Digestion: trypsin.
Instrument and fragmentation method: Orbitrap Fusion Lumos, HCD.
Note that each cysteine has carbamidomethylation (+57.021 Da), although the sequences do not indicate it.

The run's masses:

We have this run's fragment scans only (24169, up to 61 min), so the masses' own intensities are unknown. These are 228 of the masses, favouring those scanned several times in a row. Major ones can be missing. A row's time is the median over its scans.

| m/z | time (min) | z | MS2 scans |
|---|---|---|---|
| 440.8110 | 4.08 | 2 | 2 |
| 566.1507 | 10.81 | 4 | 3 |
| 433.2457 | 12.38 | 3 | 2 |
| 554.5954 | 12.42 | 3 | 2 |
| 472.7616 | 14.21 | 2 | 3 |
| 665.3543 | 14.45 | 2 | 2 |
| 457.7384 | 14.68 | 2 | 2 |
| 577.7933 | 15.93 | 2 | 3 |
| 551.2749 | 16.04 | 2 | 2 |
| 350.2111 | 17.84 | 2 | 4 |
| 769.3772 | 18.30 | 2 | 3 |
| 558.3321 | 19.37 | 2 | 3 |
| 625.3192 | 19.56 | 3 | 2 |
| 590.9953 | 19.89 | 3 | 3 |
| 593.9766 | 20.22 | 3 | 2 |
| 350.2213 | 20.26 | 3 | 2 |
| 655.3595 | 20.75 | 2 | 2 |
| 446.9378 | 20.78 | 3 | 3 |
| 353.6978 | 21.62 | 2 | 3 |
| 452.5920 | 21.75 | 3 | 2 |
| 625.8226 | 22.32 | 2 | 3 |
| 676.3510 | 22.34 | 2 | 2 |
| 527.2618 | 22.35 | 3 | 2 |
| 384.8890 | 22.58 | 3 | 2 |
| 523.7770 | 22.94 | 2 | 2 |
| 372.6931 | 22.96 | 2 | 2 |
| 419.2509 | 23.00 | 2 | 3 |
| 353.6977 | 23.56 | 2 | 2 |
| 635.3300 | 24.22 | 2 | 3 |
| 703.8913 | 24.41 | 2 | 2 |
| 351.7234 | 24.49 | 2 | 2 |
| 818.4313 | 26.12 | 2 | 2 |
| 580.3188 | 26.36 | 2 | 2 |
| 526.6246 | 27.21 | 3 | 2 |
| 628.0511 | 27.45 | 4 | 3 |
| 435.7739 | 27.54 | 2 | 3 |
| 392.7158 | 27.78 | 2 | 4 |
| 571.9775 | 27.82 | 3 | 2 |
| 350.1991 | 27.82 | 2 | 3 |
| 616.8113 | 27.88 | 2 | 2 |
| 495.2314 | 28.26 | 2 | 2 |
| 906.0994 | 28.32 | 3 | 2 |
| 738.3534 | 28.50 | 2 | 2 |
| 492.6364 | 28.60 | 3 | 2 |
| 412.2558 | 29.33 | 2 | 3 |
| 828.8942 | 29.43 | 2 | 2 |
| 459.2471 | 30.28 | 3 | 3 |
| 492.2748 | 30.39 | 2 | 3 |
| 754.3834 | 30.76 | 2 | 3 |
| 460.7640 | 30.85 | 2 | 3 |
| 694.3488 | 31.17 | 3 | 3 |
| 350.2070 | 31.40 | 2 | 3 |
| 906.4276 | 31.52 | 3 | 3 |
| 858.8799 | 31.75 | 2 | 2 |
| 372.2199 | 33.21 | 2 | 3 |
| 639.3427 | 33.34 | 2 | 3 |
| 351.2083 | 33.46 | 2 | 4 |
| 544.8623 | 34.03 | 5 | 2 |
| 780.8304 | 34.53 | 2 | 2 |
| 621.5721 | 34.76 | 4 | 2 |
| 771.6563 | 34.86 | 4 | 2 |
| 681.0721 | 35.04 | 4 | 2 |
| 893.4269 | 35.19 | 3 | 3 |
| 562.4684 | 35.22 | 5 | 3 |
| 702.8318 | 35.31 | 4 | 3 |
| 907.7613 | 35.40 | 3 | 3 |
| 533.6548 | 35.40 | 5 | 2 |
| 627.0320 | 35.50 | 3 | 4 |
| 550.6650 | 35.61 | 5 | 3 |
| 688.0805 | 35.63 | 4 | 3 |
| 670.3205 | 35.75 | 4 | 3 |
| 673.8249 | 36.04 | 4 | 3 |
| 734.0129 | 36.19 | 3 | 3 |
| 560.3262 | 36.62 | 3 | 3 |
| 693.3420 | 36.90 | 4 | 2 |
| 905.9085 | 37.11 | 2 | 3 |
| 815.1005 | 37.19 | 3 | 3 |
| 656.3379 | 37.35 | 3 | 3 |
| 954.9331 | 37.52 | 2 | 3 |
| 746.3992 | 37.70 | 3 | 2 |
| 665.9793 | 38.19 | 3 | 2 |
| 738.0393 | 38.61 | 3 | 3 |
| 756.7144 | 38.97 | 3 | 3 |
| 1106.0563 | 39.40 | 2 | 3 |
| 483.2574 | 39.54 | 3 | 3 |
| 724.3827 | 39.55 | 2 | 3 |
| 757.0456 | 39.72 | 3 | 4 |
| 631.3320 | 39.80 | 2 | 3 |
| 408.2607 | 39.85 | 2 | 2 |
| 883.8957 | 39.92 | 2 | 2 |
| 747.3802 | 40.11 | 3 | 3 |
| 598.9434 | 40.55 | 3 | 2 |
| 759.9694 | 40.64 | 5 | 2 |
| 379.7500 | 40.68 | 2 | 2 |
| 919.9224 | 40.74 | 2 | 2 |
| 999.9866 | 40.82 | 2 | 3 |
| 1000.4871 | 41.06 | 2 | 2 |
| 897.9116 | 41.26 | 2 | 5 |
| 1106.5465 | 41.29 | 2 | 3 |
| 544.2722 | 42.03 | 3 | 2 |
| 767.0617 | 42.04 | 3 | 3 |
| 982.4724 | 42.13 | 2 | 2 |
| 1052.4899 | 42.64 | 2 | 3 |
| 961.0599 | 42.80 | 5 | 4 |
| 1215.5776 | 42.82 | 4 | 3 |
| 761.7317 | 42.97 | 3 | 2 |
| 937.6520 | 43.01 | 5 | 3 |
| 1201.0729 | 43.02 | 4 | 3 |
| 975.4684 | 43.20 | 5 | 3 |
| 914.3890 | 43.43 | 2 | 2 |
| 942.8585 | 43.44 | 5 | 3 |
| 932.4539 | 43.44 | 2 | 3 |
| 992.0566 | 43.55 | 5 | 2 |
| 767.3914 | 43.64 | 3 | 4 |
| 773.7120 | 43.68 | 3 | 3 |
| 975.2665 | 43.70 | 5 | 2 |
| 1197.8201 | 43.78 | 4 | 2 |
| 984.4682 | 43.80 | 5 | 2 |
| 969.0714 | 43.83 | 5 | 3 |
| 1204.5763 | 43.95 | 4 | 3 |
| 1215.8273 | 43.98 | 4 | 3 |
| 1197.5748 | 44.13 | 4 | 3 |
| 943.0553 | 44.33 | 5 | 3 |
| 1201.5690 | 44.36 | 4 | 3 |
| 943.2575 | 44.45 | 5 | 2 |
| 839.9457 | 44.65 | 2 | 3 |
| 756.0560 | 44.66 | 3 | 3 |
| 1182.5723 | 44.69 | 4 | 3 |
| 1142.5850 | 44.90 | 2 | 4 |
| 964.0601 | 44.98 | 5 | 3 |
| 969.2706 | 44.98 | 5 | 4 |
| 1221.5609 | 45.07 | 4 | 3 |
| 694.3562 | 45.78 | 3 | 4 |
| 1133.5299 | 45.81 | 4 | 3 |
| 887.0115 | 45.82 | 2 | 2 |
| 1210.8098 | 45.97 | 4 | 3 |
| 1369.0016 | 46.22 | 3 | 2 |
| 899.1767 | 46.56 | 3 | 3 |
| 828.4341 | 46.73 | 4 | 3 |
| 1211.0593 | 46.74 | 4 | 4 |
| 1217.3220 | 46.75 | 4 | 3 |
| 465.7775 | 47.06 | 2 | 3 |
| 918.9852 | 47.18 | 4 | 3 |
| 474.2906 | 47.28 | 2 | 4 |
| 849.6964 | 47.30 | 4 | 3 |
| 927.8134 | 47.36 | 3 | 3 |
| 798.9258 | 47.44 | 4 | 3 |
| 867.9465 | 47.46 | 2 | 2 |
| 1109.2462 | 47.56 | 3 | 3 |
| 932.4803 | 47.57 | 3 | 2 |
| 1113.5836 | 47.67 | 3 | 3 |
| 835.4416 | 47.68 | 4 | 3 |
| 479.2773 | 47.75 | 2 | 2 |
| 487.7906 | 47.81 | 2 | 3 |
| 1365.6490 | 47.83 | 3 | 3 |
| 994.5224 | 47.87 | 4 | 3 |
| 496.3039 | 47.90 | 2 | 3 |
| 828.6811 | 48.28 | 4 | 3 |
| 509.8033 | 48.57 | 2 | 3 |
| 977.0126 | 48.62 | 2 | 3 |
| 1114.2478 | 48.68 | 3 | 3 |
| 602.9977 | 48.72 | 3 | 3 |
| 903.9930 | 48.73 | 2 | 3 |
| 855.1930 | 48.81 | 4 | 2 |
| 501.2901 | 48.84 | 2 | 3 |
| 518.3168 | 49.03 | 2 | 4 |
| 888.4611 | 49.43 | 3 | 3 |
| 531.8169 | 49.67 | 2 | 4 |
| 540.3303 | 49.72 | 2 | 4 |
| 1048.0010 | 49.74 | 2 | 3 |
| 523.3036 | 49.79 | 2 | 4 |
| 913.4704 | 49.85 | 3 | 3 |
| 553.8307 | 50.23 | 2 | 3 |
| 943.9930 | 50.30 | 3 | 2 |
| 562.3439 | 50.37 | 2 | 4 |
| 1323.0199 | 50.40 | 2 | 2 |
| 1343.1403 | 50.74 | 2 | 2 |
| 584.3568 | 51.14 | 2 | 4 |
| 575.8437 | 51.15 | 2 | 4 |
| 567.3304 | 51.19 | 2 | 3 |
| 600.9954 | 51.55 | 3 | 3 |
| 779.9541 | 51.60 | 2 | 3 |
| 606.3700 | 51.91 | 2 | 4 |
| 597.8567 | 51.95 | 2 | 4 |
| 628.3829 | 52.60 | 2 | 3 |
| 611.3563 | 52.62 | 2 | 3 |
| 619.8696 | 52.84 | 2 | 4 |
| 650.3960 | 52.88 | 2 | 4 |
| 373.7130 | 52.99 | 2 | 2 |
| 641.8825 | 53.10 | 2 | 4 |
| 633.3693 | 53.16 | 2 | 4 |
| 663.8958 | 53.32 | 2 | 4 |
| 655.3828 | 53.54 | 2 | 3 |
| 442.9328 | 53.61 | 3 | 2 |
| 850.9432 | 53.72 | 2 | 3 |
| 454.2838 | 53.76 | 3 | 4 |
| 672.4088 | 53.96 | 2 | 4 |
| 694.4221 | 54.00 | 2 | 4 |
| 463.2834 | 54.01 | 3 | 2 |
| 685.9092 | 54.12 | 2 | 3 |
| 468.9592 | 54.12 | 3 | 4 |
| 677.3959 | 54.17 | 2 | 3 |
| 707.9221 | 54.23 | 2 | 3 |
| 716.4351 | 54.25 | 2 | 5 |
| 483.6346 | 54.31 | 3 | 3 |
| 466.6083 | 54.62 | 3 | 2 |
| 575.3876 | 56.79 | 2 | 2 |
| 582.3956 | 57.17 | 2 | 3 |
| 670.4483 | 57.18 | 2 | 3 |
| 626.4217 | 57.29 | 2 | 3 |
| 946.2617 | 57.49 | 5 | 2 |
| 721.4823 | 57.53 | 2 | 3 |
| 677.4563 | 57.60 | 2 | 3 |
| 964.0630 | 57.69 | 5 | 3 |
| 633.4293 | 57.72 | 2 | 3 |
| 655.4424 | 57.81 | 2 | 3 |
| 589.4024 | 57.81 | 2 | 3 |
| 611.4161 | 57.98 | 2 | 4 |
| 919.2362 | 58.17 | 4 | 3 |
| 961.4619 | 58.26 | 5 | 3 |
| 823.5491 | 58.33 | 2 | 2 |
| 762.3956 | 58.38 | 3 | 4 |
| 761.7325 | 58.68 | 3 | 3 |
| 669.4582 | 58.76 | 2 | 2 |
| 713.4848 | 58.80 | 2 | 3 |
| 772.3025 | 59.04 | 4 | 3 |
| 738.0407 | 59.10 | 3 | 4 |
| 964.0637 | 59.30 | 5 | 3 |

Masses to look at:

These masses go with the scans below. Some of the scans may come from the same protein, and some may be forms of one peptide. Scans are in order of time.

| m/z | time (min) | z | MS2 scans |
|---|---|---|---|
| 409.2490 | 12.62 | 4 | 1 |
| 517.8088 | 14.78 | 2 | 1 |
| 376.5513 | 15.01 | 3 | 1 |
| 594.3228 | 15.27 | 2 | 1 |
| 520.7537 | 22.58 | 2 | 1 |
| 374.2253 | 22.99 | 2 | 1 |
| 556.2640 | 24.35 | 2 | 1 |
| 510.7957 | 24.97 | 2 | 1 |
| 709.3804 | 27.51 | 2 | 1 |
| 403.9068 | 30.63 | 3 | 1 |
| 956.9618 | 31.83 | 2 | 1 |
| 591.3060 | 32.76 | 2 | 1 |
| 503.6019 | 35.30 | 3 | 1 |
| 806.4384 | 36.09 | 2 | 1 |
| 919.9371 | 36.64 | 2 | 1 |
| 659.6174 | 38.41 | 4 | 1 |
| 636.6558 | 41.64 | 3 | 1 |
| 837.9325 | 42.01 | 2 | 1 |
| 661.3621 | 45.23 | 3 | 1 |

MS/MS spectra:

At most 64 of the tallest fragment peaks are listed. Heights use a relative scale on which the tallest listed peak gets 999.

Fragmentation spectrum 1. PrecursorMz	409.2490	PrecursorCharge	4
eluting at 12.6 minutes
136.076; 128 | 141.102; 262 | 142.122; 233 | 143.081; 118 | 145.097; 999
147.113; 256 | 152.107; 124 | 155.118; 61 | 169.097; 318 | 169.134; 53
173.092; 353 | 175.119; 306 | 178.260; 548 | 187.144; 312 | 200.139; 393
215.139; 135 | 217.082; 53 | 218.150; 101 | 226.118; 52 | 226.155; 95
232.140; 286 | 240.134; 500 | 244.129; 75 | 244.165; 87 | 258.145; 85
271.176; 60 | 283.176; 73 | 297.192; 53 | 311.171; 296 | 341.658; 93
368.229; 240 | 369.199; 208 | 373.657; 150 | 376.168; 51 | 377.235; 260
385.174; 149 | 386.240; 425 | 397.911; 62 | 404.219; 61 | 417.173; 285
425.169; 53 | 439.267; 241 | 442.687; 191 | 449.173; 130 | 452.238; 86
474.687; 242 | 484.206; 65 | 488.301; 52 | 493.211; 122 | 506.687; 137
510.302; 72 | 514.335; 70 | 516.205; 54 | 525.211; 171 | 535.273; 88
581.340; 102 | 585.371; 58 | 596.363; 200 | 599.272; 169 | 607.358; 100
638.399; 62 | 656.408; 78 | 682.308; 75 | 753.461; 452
Top hit: TAAAKPAAAKPAAKPAAK
Estimated confidence: 99%
Fragment ions: 145.097 is y3^2 | 147.113 is y1 | 173.092 is b2 | 200.139 is y2-H2O | 218.150 is y2 | 226.118 is b3-H2O | 240.134 is int PAA | 244.129 is b3 | 271.176 is y3-H2O | 297.192 is int AKP | 311.171 is int PAAA | 368.229 is y4-H2O | 377.235 is y8^2 | 386.240 is y4 | 397.911 is y13^3 | 439.267 is int PAAAK | 514.335 is y5 | 585.371 is y6 | 596.363 is y13^2 | 656.408 is y7 | 753.461 is y8

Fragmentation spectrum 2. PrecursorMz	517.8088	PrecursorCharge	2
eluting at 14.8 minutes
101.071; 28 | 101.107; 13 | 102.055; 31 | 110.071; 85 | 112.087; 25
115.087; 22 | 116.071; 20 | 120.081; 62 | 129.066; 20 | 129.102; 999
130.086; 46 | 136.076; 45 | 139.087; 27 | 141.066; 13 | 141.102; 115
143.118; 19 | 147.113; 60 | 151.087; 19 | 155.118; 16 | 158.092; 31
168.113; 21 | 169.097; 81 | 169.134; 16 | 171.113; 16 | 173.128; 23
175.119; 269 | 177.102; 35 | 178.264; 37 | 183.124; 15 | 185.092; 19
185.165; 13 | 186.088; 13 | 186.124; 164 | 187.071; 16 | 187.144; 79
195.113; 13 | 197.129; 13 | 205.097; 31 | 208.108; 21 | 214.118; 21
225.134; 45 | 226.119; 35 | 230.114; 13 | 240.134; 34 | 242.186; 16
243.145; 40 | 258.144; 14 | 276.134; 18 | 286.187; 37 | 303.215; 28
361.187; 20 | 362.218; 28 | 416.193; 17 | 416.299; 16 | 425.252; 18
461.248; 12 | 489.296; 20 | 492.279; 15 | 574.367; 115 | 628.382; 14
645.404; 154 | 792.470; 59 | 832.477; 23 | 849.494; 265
Top hit: GKGFAGTIKR
Estimated confidence: 99%
Fragment ions: 101.071 is int AG-CO | 101.107 is imm K | 112.087 is imm R-NH3 | 120.081 is imm F | 129.066 is int AG | 158.092 is y1-NH3 | 168.113 is b2-H2O | 169.097 is b2-NH3 | 175.119 is y1 | 177.102 is int GF-CO | 186.124 is b2 | 205.097 is int GF | 225.134 is b3-H2O | 226.119 is b3-NH3 | 230.114 is int AGT | 242.186 is int IK | 243.145 is b3 | 276.134 is int GFA | 286.187 is y2-NH3 | 303.215 is y2 | 416.299 is y3 | 425.252 is y8^2 | 461.248 is b5 | 489.296 is y9^2 | 574.367 is y5 | 628.382 is y6-NH3 | 645.404 is y6 | 792.470 is y7 | 849.494 is y8

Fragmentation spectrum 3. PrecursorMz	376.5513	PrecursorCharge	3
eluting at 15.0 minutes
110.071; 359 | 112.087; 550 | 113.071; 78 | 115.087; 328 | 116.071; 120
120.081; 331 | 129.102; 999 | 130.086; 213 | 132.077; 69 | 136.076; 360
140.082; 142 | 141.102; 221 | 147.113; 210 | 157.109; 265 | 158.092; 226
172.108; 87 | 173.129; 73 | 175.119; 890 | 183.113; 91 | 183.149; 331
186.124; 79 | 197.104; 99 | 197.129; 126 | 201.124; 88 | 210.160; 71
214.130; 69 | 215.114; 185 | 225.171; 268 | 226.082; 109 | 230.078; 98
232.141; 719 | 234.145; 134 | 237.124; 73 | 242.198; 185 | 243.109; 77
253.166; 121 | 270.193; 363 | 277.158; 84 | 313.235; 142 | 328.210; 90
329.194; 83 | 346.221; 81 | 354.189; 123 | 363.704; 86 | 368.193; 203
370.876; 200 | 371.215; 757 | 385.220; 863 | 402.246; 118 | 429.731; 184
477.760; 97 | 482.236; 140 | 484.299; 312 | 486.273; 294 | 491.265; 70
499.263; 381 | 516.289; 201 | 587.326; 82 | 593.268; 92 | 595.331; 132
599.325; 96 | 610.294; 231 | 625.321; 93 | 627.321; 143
Top hit: RIDNQLRGR
Estimated confidence: 99%
Fragment ions: 112.087 is imm R-NH3 | 157.109 is y1-H2O | 158.092 is y1-NH3 | 175.119 is y1 | 214.130 is y2-H2O | 215.114 is y2-NH3 | 230.078 is int DN | 232.141 is y2 | 242.198 is a2 | 243.109 is int NQ | 253.166 is b2-NH3 | 270.193 is b2 | 363.704 is y6-NH3^2 | 368.193 is b3-NH3 | 370.876 is parent-NH3^3 | 371.215 is y3-NH3 | 385.220 is b3 | 429.731 is y7^2 | 477.760 is y8-NH3^2 | 482.236 is b4-NH3 | 484.299 is y4-NH3 | 486.273 is y8^2 | 499.263 is b4 | 599.325 is a5 | 610.294 is b5-NH3 | 627.321 is b5

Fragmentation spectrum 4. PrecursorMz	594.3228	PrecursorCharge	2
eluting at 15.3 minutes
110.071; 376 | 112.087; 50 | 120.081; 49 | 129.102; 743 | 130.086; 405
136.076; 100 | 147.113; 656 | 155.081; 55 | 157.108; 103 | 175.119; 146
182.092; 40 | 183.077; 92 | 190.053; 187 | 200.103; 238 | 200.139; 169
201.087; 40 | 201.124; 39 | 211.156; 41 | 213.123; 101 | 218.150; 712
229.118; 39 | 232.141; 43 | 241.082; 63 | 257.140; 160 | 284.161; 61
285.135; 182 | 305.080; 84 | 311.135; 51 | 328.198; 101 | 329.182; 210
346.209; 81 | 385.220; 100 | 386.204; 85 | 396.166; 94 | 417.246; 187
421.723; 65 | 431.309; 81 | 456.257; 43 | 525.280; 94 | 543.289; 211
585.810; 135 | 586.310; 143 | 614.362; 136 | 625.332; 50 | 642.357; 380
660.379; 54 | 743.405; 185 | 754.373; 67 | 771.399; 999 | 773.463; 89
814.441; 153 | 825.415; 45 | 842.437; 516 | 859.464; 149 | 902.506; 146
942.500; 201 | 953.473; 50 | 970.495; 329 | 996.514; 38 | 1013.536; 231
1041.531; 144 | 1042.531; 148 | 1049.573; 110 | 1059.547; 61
Top hit: RVEASVEAQAK
Estimated confidence: 99%
Fragment ions: 112.087 is imm R-NH3 | 129.102 is y1-H2O | 130.086 is y1-NH3 | 147.113 is y1 | 183.077 is int EA-H2O | 200.103 is int AQ | 200.139 is y2-H2O | 201.087 is int EA | 201.124 is y2-NH3 | 218.150 is y2 | 229.118 is int VE | 328.198 is y3-H2O | 329.182 is y3-NH3 | 346.209 is y3 | 385.220 is b3 | 386.204 is b7^2 | 417.246 is y4 | 421.723 is b8^2 | 456.257 is b4 | 525.280 is b5-H2O | 543.289 is b5 | 585.810 is parent-NH3^2 | 586.310 is parent-NH3^2 M+1 | 614.362 is a6 | 625.332 is b6-NH3 | 642.357 is b6 | 743.405 is a7 | 754.373 is b7-NH3 | 771.399 is b7 | 814.441 is a8 | 825.415 is b8-NH3 | 842.437 is b8 | 942.500 is a9 | 953.473 is b9-NH3 | 970.495 is b9 | 1013.536 is y10-H2O | 1041.531 is b10 | 1042.531 is b10 M+1

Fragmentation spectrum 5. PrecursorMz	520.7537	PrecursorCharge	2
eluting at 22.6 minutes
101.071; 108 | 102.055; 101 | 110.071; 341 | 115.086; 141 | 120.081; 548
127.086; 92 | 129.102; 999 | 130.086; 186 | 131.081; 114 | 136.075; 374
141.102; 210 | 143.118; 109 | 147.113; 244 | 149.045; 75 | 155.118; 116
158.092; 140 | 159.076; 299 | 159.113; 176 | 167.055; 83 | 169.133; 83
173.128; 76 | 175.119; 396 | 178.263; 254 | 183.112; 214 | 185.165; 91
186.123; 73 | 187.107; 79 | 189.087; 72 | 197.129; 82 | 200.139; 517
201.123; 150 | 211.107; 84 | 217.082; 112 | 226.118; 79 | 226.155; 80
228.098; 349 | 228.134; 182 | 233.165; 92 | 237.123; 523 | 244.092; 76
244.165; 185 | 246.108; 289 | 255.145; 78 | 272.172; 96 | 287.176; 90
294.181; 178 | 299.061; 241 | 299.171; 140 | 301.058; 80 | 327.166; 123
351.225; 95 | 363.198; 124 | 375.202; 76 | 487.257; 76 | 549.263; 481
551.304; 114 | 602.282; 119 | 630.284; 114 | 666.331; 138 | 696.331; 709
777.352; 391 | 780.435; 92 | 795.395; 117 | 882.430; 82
Top hit: TGSVFGESTR
Estimated confidence: 99%
Fragment ions: 102.055 is imm E | 120.081 is imm F | 131.081 is a2 | 158.092 is y1-NH3 | 159.076 is b2 | 175.119 is y1 | 228.098 is b3-H2O | 246.108 is b3 | 327.166 is b4-H2O | 363.198 is y3 | 549.263 is b6 | 696.331 is y6 | 795.395 is y7 | 882.430 is y8

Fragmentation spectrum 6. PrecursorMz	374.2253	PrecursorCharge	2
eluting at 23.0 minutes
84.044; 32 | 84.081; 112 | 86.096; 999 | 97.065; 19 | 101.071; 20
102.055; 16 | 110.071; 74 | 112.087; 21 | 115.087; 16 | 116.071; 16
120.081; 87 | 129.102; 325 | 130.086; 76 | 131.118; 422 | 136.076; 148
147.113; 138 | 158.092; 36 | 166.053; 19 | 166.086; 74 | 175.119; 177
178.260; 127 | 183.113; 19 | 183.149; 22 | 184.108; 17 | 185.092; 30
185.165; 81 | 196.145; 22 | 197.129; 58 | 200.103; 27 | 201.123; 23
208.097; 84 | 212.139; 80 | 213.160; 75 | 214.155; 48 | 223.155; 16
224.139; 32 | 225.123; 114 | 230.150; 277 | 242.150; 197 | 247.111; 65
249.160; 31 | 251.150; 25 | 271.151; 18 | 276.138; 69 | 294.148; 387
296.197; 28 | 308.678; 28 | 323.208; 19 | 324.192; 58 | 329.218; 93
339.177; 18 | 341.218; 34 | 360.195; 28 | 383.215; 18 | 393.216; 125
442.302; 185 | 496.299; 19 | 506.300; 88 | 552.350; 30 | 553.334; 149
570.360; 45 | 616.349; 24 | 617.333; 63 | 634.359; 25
Top hit: unknown

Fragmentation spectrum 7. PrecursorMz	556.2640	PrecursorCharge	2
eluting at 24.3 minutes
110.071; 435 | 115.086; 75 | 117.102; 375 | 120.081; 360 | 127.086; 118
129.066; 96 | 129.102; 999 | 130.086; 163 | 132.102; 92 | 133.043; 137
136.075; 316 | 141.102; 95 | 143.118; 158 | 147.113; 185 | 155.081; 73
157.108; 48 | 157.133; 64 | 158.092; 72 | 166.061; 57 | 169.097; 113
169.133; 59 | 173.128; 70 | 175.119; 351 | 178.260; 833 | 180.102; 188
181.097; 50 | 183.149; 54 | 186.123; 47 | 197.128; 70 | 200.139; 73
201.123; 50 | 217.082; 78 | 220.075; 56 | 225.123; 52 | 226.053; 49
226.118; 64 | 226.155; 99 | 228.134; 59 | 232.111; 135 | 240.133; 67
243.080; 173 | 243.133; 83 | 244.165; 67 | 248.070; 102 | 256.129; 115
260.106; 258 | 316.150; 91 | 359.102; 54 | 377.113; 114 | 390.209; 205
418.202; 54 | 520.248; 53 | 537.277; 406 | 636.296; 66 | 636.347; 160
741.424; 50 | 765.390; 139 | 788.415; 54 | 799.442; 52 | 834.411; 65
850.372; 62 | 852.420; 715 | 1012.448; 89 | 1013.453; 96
Top hit: VCSEVFGSAR
Estimated confidence: 99%
Fragment ions: 120.081 is imm F | 133.043 is imm C(cam) | 157.108 is y1-H2O | 158.092 is y1-NH3 | 175.119 is y1 | 232.111 is a2 | 260.106 is b2 | 316.150 is int SEV | 359.102 is int CSE-H2O | 377.113 is int CSE | 390.209 is y4 | 418.202 is y8-NH3^2 | 520.248 is y5-NH3 | 537.277 is y5 | 636.347 is y6 | 765.390 is y7 | 834.411 is y8-H2O | 852.420 is y8 | 1012.448 is y9 | 1013.453 is y9 M+1

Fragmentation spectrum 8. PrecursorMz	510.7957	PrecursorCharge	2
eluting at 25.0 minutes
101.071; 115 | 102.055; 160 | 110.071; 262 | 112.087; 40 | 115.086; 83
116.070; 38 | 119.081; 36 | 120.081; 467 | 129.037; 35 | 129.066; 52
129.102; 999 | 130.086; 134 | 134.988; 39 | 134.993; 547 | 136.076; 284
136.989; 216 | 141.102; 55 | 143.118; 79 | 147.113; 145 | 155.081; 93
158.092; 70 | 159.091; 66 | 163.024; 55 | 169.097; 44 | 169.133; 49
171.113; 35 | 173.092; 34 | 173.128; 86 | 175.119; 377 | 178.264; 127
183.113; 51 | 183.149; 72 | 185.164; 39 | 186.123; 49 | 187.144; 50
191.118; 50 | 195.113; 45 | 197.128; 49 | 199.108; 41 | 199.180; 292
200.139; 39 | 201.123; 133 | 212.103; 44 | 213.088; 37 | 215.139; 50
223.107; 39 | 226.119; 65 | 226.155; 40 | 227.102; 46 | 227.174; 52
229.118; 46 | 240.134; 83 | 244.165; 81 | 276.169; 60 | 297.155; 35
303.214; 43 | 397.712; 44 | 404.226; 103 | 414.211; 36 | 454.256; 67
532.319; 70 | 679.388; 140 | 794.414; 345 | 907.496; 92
Top hit: LLDFAKASR
Estimated confidence: 75%
Fragment ions: 112.087 is imm R-NH3 | 120.081 is imm F | 158.092 is y1-NH3 | 175.119 is y1 | 199.180 is a2 | 227.174 is b2 | 397.712 is y7^2 | 454.256 is y8^2 | 532.319 is y5 | 679.388 is y6 | 794.414 is y7 | 907.496 is y8

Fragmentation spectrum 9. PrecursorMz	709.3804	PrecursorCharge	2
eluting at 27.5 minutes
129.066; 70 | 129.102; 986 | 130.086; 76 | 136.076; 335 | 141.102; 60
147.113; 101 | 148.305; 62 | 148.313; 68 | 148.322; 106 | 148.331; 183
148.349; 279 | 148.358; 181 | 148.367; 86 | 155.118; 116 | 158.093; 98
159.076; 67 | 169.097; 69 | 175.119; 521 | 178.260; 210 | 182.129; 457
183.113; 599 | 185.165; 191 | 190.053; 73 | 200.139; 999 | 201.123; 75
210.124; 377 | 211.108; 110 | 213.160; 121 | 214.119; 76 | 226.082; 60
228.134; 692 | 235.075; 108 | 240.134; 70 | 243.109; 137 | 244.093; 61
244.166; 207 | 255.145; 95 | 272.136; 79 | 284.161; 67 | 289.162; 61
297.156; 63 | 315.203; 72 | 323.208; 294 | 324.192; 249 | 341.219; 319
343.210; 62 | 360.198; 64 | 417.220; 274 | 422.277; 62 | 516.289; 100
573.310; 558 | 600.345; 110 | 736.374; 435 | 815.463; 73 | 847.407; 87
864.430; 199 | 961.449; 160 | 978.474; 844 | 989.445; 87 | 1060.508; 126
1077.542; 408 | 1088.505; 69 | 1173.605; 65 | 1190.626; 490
Top hit: QVLVNQYGVGANR
Estimated confidence: 99%
Fragment ions: 129.066 is int GA | 136.076 is imm Y | 158.093 is y1-NH3 | 175.119 is y1 | 185.165 is int VL-CO | 200.139 is a2 | 210.124 is b2-H2O | 211.108 is b2-NH3 | 213.160 is int VL | 214.119 is int VN | 228.134 is b2 | 243.109 is int NQ | 272.136 is y2-NH3 | 289.162 is y2 | 323.208 is b3-H2O | 324.192 is b3-NH3 | 341.219 is b3 | 360.198 is y3 | 417.220 is y4 | 422.277 is b4-H2O | 516.289 is y5 | 573.310 is y6 | 736.374 is y7 | 847.407 is y8-NH3 | 864.430 is y8 | 961.449 is y9-NH3 | 978.474 is y9 | 1060.508 is y10-NH3 | 1077.542 is y10 | 1173.605 is y11-NH3 | 1190.626 is y11

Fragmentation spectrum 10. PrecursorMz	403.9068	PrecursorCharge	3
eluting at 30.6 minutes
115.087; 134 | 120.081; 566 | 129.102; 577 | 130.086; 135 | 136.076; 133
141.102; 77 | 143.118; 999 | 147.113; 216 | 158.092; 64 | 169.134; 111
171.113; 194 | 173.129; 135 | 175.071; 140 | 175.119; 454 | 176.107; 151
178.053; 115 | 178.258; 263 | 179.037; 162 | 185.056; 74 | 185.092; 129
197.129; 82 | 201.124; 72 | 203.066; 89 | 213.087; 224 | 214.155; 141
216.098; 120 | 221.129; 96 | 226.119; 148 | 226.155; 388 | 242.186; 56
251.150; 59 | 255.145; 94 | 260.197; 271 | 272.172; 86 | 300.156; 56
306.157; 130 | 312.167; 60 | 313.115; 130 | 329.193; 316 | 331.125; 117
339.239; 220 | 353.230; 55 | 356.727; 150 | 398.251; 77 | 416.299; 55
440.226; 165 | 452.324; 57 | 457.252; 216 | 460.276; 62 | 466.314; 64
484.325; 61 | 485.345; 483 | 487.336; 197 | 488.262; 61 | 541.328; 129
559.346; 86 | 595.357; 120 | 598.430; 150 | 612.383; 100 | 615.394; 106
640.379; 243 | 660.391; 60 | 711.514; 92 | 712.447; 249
Top hit: IQRLEPVAQR
Estimated confidence: 35%
Other contenders: KPEPCKPILK (5%)
The evidence is split between these peptides.
Fragment ions (best match): 158.092 is y1-NH3 | 175.119 is y1 | 214.155 is a2 | 398.251 is b3 | 612.383 is a5 | 640.379 is b5

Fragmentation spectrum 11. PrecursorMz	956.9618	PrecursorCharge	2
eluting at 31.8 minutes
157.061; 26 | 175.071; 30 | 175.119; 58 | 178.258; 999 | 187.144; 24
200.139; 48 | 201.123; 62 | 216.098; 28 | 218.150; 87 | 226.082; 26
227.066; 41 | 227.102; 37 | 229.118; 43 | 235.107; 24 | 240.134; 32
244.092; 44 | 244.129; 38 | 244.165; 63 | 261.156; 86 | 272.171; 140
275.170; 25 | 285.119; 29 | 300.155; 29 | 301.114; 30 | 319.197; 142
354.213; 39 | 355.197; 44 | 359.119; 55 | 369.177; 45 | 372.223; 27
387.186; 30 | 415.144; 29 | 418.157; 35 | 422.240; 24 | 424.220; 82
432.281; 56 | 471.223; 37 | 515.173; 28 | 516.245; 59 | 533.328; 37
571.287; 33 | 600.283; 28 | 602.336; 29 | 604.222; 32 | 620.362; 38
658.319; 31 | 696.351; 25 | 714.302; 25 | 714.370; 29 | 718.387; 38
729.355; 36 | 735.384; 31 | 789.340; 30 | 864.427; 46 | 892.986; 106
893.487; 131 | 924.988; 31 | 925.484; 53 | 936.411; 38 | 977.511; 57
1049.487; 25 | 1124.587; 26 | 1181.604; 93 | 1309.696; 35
Top hit: SSQDDAKGFIEDSTLTAK
Estimated confidence: 99%
Fragment ions: 157.061 is b2-H2O | 175.071 is b2 | 200.139 is y2-H2O | 201.123 is y2-NH3 | 218.150 is y2 | 285.119 is b3-H2O | 319.197 is y3 | 359.119 is int QDD | 418.157 is b4 | 432.281 is y4 | 515.173 is b5-H2O | 516.245 is b10-H2O^2 | 533.328 is y5 | 604.222 is b6 | 620.362 is y6 | 714.302 is b7-H2O | 735.384 is y7 | 789.340 is b8 | 864.427 is y8 | 936.411 is b9 | 977.511 is y9 | 1049.487 is b10 | 1124.587 is y10 | 1181.604 is y11 | 1309.696 is y12

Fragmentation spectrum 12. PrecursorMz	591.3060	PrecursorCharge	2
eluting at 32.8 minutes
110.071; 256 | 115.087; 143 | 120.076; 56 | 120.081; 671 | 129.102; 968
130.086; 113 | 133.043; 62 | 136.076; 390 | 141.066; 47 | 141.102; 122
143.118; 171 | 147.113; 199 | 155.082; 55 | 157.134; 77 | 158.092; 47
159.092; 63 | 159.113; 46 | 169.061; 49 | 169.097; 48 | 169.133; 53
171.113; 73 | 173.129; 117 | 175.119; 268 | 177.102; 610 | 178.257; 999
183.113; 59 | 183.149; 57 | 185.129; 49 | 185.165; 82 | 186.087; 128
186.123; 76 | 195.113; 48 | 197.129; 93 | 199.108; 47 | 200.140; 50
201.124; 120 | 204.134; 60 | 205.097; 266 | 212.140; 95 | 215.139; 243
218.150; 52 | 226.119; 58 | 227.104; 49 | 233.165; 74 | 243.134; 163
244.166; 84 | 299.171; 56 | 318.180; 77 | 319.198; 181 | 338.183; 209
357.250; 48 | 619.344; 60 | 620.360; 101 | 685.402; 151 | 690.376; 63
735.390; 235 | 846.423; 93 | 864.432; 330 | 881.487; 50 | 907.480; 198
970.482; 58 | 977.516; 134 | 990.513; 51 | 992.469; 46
Against scan 11, the neutral mass is about 731.31 Da lighter. The peaks in common include that scan's y2, y3, y6, y7, y8 and y9. Moved by the same mass: scan 11's b9 to 205.097 (b2 here), b10 to 318.180 (b3 here).
Top hit: GFIEDSTLTAK
Estimated confidence: 99%
Fragment ions: 120.081 is imm F | 129.102 is y1-H2O | 130.086 is y1-NH3 | 147.113 is y1 | 177.102 is a2 | 200.140 is y2-H2O | 201.124 is y2-NH3 | 205.097 is b2 | 218.150 is y2 | 318.180 is b3 | 319.198 is y3 | 620.360 is y6 | 735.390 is y7 | 846.423 is y8-H2O | 864.432 is y8 | 977.516 is y9

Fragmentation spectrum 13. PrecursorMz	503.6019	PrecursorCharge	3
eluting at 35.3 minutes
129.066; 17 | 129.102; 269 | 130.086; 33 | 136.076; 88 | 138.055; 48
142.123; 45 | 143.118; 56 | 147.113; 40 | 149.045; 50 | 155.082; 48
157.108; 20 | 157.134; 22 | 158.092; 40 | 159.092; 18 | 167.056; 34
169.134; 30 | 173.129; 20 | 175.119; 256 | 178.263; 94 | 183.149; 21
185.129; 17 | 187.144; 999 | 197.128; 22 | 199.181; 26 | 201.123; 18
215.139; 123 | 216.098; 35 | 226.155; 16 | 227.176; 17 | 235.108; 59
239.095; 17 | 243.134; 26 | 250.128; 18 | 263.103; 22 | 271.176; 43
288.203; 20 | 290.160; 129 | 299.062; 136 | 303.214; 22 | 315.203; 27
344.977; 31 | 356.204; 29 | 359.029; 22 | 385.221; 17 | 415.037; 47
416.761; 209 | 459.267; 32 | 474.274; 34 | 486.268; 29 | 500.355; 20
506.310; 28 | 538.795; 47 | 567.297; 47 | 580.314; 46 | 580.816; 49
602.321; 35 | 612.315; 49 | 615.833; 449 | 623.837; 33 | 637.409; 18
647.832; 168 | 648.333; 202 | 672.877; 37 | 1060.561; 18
Top hit: TIAM[+15.9949]EDGLRFAIR
Estimated confidence: 99%
Fragment ions: 157.108 is y1-H2O | 157.134 is int IA-CO | 158.092 is y1-NH3 | 175.119 is y1 | 185.129 is int IA | 187.144 is a2 | 197.128 is b2-H2O | 215.139 is b2 | 271.176 is y2-NH3 | 288.203 is y2 | 416.761 is y7^2 | 474.274 is y8^2 | 506.310 is y4 | 538.795 is y9^2 | 580.314 is y10-CH4SO^2 | 580.816 is y10-CH4SO^2 M+1 | 612.315 is y10^2 | 615.833 is y11-CH4SO^2 | 647.832 is y11^2 | 648.333 is y11^2 M+1

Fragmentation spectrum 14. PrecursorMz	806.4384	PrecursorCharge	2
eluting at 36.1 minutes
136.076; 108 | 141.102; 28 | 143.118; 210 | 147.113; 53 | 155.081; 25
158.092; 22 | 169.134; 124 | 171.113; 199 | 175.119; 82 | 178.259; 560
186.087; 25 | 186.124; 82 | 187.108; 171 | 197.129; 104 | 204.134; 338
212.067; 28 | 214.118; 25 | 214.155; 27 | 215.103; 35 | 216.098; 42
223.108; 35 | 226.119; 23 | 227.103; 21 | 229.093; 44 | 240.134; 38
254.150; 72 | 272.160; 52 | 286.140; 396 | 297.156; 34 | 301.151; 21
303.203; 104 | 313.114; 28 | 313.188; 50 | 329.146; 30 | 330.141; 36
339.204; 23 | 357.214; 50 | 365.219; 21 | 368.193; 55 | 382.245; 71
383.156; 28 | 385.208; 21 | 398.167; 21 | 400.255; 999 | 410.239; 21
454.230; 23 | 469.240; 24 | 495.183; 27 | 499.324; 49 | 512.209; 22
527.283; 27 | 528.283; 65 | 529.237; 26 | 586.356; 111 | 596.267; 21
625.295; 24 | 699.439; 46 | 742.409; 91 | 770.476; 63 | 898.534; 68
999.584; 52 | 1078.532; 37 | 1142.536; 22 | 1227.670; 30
Top hit: GLDVNNTGAAISVPVGK
Estimated confidence: 99%
Fragment ions: 143.118 is a2 | 147.113 is y1 | 169.134 is int VP-CO | 171.113 is b2 | 186.124 is y2-H2O | 187.108 is y2-NH3 | 197.129 is int VP | 204.134 is y2 | 214.118 is int VN | 215.103 is int DV | 216.098 is int NT | 229.093 is int NN | 254.150 is int PVG | 272.160 is int AIS | 286.140 is b3 | 301.151 is int TGAA | 303.203 is y3 | 313.188 is int GAAI | 329.146 is int DVN | 330.141 is int NNT | 357.214 is a4 | 382.245 is y4-H2O | 385.208 is b4 | 400.255 is y4 | 499.324 is y5 | 586.356 is y6 | 596.267 is b6-NH3 | 699.439 is y7 | 770.476 is y8 | 898.534 is y10 | 999.584 is y11 | 1227.670 is y13

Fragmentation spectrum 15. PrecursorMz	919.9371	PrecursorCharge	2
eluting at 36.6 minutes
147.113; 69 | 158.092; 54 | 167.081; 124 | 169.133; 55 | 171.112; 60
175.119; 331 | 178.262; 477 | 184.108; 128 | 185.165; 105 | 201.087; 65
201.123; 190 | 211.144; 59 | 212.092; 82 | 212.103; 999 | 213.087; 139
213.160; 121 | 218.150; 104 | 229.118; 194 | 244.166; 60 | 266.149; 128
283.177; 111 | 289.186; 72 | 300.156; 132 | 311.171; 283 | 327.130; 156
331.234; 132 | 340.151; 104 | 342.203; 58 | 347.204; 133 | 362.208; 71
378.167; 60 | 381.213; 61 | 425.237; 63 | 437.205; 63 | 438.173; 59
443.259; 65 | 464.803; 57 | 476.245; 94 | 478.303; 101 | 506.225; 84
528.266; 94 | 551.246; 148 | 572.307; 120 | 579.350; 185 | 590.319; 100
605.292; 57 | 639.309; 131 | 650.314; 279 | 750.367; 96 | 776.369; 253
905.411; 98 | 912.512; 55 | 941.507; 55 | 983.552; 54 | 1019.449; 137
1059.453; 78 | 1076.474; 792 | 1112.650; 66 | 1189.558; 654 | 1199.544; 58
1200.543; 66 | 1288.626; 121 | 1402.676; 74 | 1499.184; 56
Top hit: [-17.0265]-QLDPNVIGNEHYETAR
Estimated confidence: 99%
Fragment ions: 158.092 is y1-NH3 | 175.119 is y1 | 311.171 is int PNV | 327.130 is int DPN | 340.151 is b3 | 347.204 is y3 | 437.205 is b4 | 438.173 is int GNEH | 476.245 is y4 | 551.246 is b5 | 639.309 is y5 | 650.314 is b6 | 750.367 is y13^2 | 776.369 is y6 | 905.411 is y7 | 1019.449 is y8 | 1059.453 is y9-NH3 | 1076.474 is y9 | 1189.558 is y10 | 1288.626 is y11 | 1402.676 is y12
Likely co-fragmented peptide: EVVAEVVKAPQVVAEAAK (2+, m/z 919.03): 147.113 is y1 | 218.150 is y2 | 229.118 is b2 | 289.186 is y3 | 528.266 is b5 | 912.512 is y9 | 983.552 is y10

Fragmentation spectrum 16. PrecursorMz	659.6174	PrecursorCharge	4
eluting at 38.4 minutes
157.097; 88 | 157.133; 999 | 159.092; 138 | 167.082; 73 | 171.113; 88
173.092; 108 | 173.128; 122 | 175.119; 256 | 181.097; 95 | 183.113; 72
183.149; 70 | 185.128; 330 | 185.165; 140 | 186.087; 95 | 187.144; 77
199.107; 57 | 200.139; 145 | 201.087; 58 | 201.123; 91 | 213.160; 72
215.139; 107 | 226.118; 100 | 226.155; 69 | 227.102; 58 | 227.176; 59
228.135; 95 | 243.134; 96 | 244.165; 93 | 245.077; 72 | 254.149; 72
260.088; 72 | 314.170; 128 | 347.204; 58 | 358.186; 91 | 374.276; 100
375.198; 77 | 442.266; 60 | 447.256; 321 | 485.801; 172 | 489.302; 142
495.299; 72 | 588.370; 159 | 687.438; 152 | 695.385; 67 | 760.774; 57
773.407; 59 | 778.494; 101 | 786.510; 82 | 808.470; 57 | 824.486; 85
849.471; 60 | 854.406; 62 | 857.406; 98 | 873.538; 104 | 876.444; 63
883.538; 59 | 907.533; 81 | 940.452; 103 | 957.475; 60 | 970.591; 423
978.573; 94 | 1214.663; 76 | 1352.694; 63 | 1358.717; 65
Top hit: AIEAPLRQIVANSGDEPSVVVDKVK selected as M+1
Estimated confidence: 90%
Fragment ions: 157.133 is a2 | 185.128 is b2 | 260.088 is int SGD | 314.170 is b3 | 374.276 is y3 | 442.266 is int VVDK | 485.801 is y9^2 | 489.302 is y4 | 588.370 is y5 | 687.438 is y6 | 786.510 is y7 | 873.538 is y8 | 970.591 is y9 | 1214.663 is y11 | 1358.717 is y13

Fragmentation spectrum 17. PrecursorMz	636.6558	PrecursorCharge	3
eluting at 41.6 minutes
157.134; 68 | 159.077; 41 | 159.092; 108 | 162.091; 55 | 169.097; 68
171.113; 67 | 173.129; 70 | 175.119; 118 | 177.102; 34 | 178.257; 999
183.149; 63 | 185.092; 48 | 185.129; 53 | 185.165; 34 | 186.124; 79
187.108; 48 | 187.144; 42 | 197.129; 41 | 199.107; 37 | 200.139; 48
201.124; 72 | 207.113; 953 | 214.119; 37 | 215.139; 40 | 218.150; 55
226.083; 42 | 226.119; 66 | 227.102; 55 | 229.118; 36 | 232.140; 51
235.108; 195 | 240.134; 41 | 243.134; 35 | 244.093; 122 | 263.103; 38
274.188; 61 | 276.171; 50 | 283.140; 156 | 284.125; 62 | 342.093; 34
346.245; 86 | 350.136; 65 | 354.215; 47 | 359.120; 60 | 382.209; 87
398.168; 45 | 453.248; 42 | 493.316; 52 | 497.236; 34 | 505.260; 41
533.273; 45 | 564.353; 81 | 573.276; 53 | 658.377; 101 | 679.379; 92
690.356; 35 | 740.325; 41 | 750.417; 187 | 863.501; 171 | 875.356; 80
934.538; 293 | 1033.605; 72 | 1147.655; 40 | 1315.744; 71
Top hit: SFDQDPANVALADAFKAK
Estimated confidence: 99%
Fragment ions: 157.134 is int AL-CO | 169.097 is int PA | 171.113 is int VA | 185.129 is int AL | 186.124 is int NV-CO | 200.139 is y2-H2O | 201.124 is y2-NH3 | 207.113 is a2 | 214.119 is int NV | 218.150 is y2 | 235.108 is b2 | 244.093 is int DQ | 263.103 is int FD | 276.171 is int FK | 283.140 is int PAN | 284.125 is int DPA | 346.245 is y3 | 350.136 is b3 | 359.120 is int DQD | 382.209 is int PANV | 398.168 is int DPAN | 453.248 is int PANVA | 493.316 is y4 | 564.353 is y5 | 658.377 is y13^2 | 679.379 is y6 | 750.417 is y7 | 863.501 is y8 | 875.356 is b8 | 934.538 is y9 | 1033.605 is y10 | 1147.655 is y11 | 1315.744 is y13

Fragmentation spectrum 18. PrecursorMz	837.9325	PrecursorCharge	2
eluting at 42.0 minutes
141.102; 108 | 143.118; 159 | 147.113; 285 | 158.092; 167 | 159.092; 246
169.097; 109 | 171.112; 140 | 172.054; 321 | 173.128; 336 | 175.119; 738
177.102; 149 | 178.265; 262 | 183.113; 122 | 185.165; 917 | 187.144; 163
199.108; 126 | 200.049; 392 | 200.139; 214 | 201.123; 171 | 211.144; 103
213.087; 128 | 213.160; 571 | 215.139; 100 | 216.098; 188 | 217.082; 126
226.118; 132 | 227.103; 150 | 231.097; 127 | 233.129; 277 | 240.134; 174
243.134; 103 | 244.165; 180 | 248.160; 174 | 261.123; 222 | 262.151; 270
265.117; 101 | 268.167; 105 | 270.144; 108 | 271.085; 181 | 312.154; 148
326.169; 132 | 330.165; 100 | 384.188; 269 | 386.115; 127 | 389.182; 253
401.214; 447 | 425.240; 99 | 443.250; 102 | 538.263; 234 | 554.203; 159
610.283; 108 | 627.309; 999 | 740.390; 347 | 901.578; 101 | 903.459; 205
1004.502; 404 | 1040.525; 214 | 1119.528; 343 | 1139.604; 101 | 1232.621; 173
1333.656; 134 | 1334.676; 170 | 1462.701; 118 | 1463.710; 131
Top hit: LVETLDTYIPEPER
Estimated confidence: 99%
Fragment ions: 158.092 is y1-NH3 | 175.119 is y1 | 185.165 is a2 | 187.144 is int TL-CO | 199.108 is int PE-CO | 211.144 is int IP | 213.087 is int ET-H2O | 213.160 is b2 | 215.139 is int TL | 217.082 is int DT | 227.103 is int PE | 231.097 is int ET | 265.117 is int TY | 312.154 is int VET-H2O | 330.165 is int VET | 384.188 is y3-NH3 | 401.214 is y3 | 425.240 is b4-H2O | 443.250 is b4 | 610.283 is y5-NH3 | 627.309 is y5 | 740.390 is y6 | 903.459 is y7 | 1004.502 is y8 | 1119.528 is y9 | 1232.621 is y10 | 1333.656 is y11 | 1462.701 is y12 | 1463.710 is y12 M+1

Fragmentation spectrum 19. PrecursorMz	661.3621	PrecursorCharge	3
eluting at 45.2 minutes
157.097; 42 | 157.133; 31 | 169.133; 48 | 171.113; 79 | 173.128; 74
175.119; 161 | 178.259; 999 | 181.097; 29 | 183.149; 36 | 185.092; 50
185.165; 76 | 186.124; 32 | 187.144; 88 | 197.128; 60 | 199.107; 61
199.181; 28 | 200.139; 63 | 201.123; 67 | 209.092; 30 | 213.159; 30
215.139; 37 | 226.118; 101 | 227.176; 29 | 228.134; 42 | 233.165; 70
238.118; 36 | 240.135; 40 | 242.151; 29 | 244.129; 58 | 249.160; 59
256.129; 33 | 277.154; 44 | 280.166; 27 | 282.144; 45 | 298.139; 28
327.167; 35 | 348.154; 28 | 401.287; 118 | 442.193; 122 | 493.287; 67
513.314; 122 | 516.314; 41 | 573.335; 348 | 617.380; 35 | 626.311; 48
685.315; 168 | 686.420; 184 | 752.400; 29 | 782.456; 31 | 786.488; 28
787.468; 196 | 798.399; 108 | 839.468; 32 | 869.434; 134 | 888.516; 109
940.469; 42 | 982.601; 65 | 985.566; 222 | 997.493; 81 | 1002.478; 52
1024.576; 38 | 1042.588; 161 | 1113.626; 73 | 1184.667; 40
Top hit: DKPAASDIAAGPTTLGDLLR
Estimated confidence: 90%
Fragment ions: 171.113 is int LG | 175.119 is y1 | 181.097 is int PT-H2O | 187.144 is int TL-CO | 197.128 is int TL-H2O | 199.107 is int PT | 199.181 is int LL-CO | 215.139 is int TL | 226.118 is b2-H2O | 227.176 is int LL | 238.118 is int GPT-H2O | 240.135 is int PAA | 244.129 is b2 | 256.129 is int GPT | 327.167 is int PAAS | 401.287 is y3 | 442.193 is int PAASD | 493.287 is y9^2 | 516.314 is y4 | 573.335 is y5 | 685.315 is b7 | 686.420 is y6 | 787.468 is y7 | 798.399 is b8 | 869.434 is b9 | 888.516 is y8 | 940.469 is b10 | 985.566 is y9 | 997.493 is b11 | 1024.576 is y10-H2O | 1042.588 is y10 | 1113.626 is y11 | 1184.667 is y12

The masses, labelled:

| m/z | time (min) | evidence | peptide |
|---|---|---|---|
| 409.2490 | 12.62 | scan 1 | TAAAKPAAAKPAAKPAAK |
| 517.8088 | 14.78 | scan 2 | GKGFAGTIKR |
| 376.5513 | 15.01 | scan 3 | RIDNQLRGR |
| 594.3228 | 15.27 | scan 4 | RVEASVEAQAK |
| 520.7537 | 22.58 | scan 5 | TGSVFGESTR |
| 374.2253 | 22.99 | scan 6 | unassigned |
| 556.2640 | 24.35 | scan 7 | VCSEVFGSAR |
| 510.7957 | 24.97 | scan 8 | LLDFAKASR (uncertain) |
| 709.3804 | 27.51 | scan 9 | QVLVNQYGVGANR |
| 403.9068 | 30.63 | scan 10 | IQRLEPVAQR (only a guess) |
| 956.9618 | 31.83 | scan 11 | SSQDDAKGFIEDSTLTAK |
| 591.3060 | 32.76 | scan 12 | GFIEDSTLTAK |
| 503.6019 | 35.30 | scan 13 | TIAM[+15.9949]EDGLRFAIR |
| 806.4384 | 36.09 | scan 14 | GLDVNNTGAAISVPVGK |
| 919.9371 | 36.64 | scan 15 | [-17.0265]-QLDPNVIGNEHYETAR |
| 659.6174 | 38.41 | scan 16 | AIEAPLRQIVANSGDEPSVVVDKVK selected as M+1 |
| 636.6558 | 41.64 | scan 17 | SFDQDPANVALADAFKAK |
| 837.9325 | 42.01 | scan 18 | LVETLDTYIPEPER |
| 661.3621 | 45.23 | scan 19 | DKPAASDIAAGPTTLGDLLR |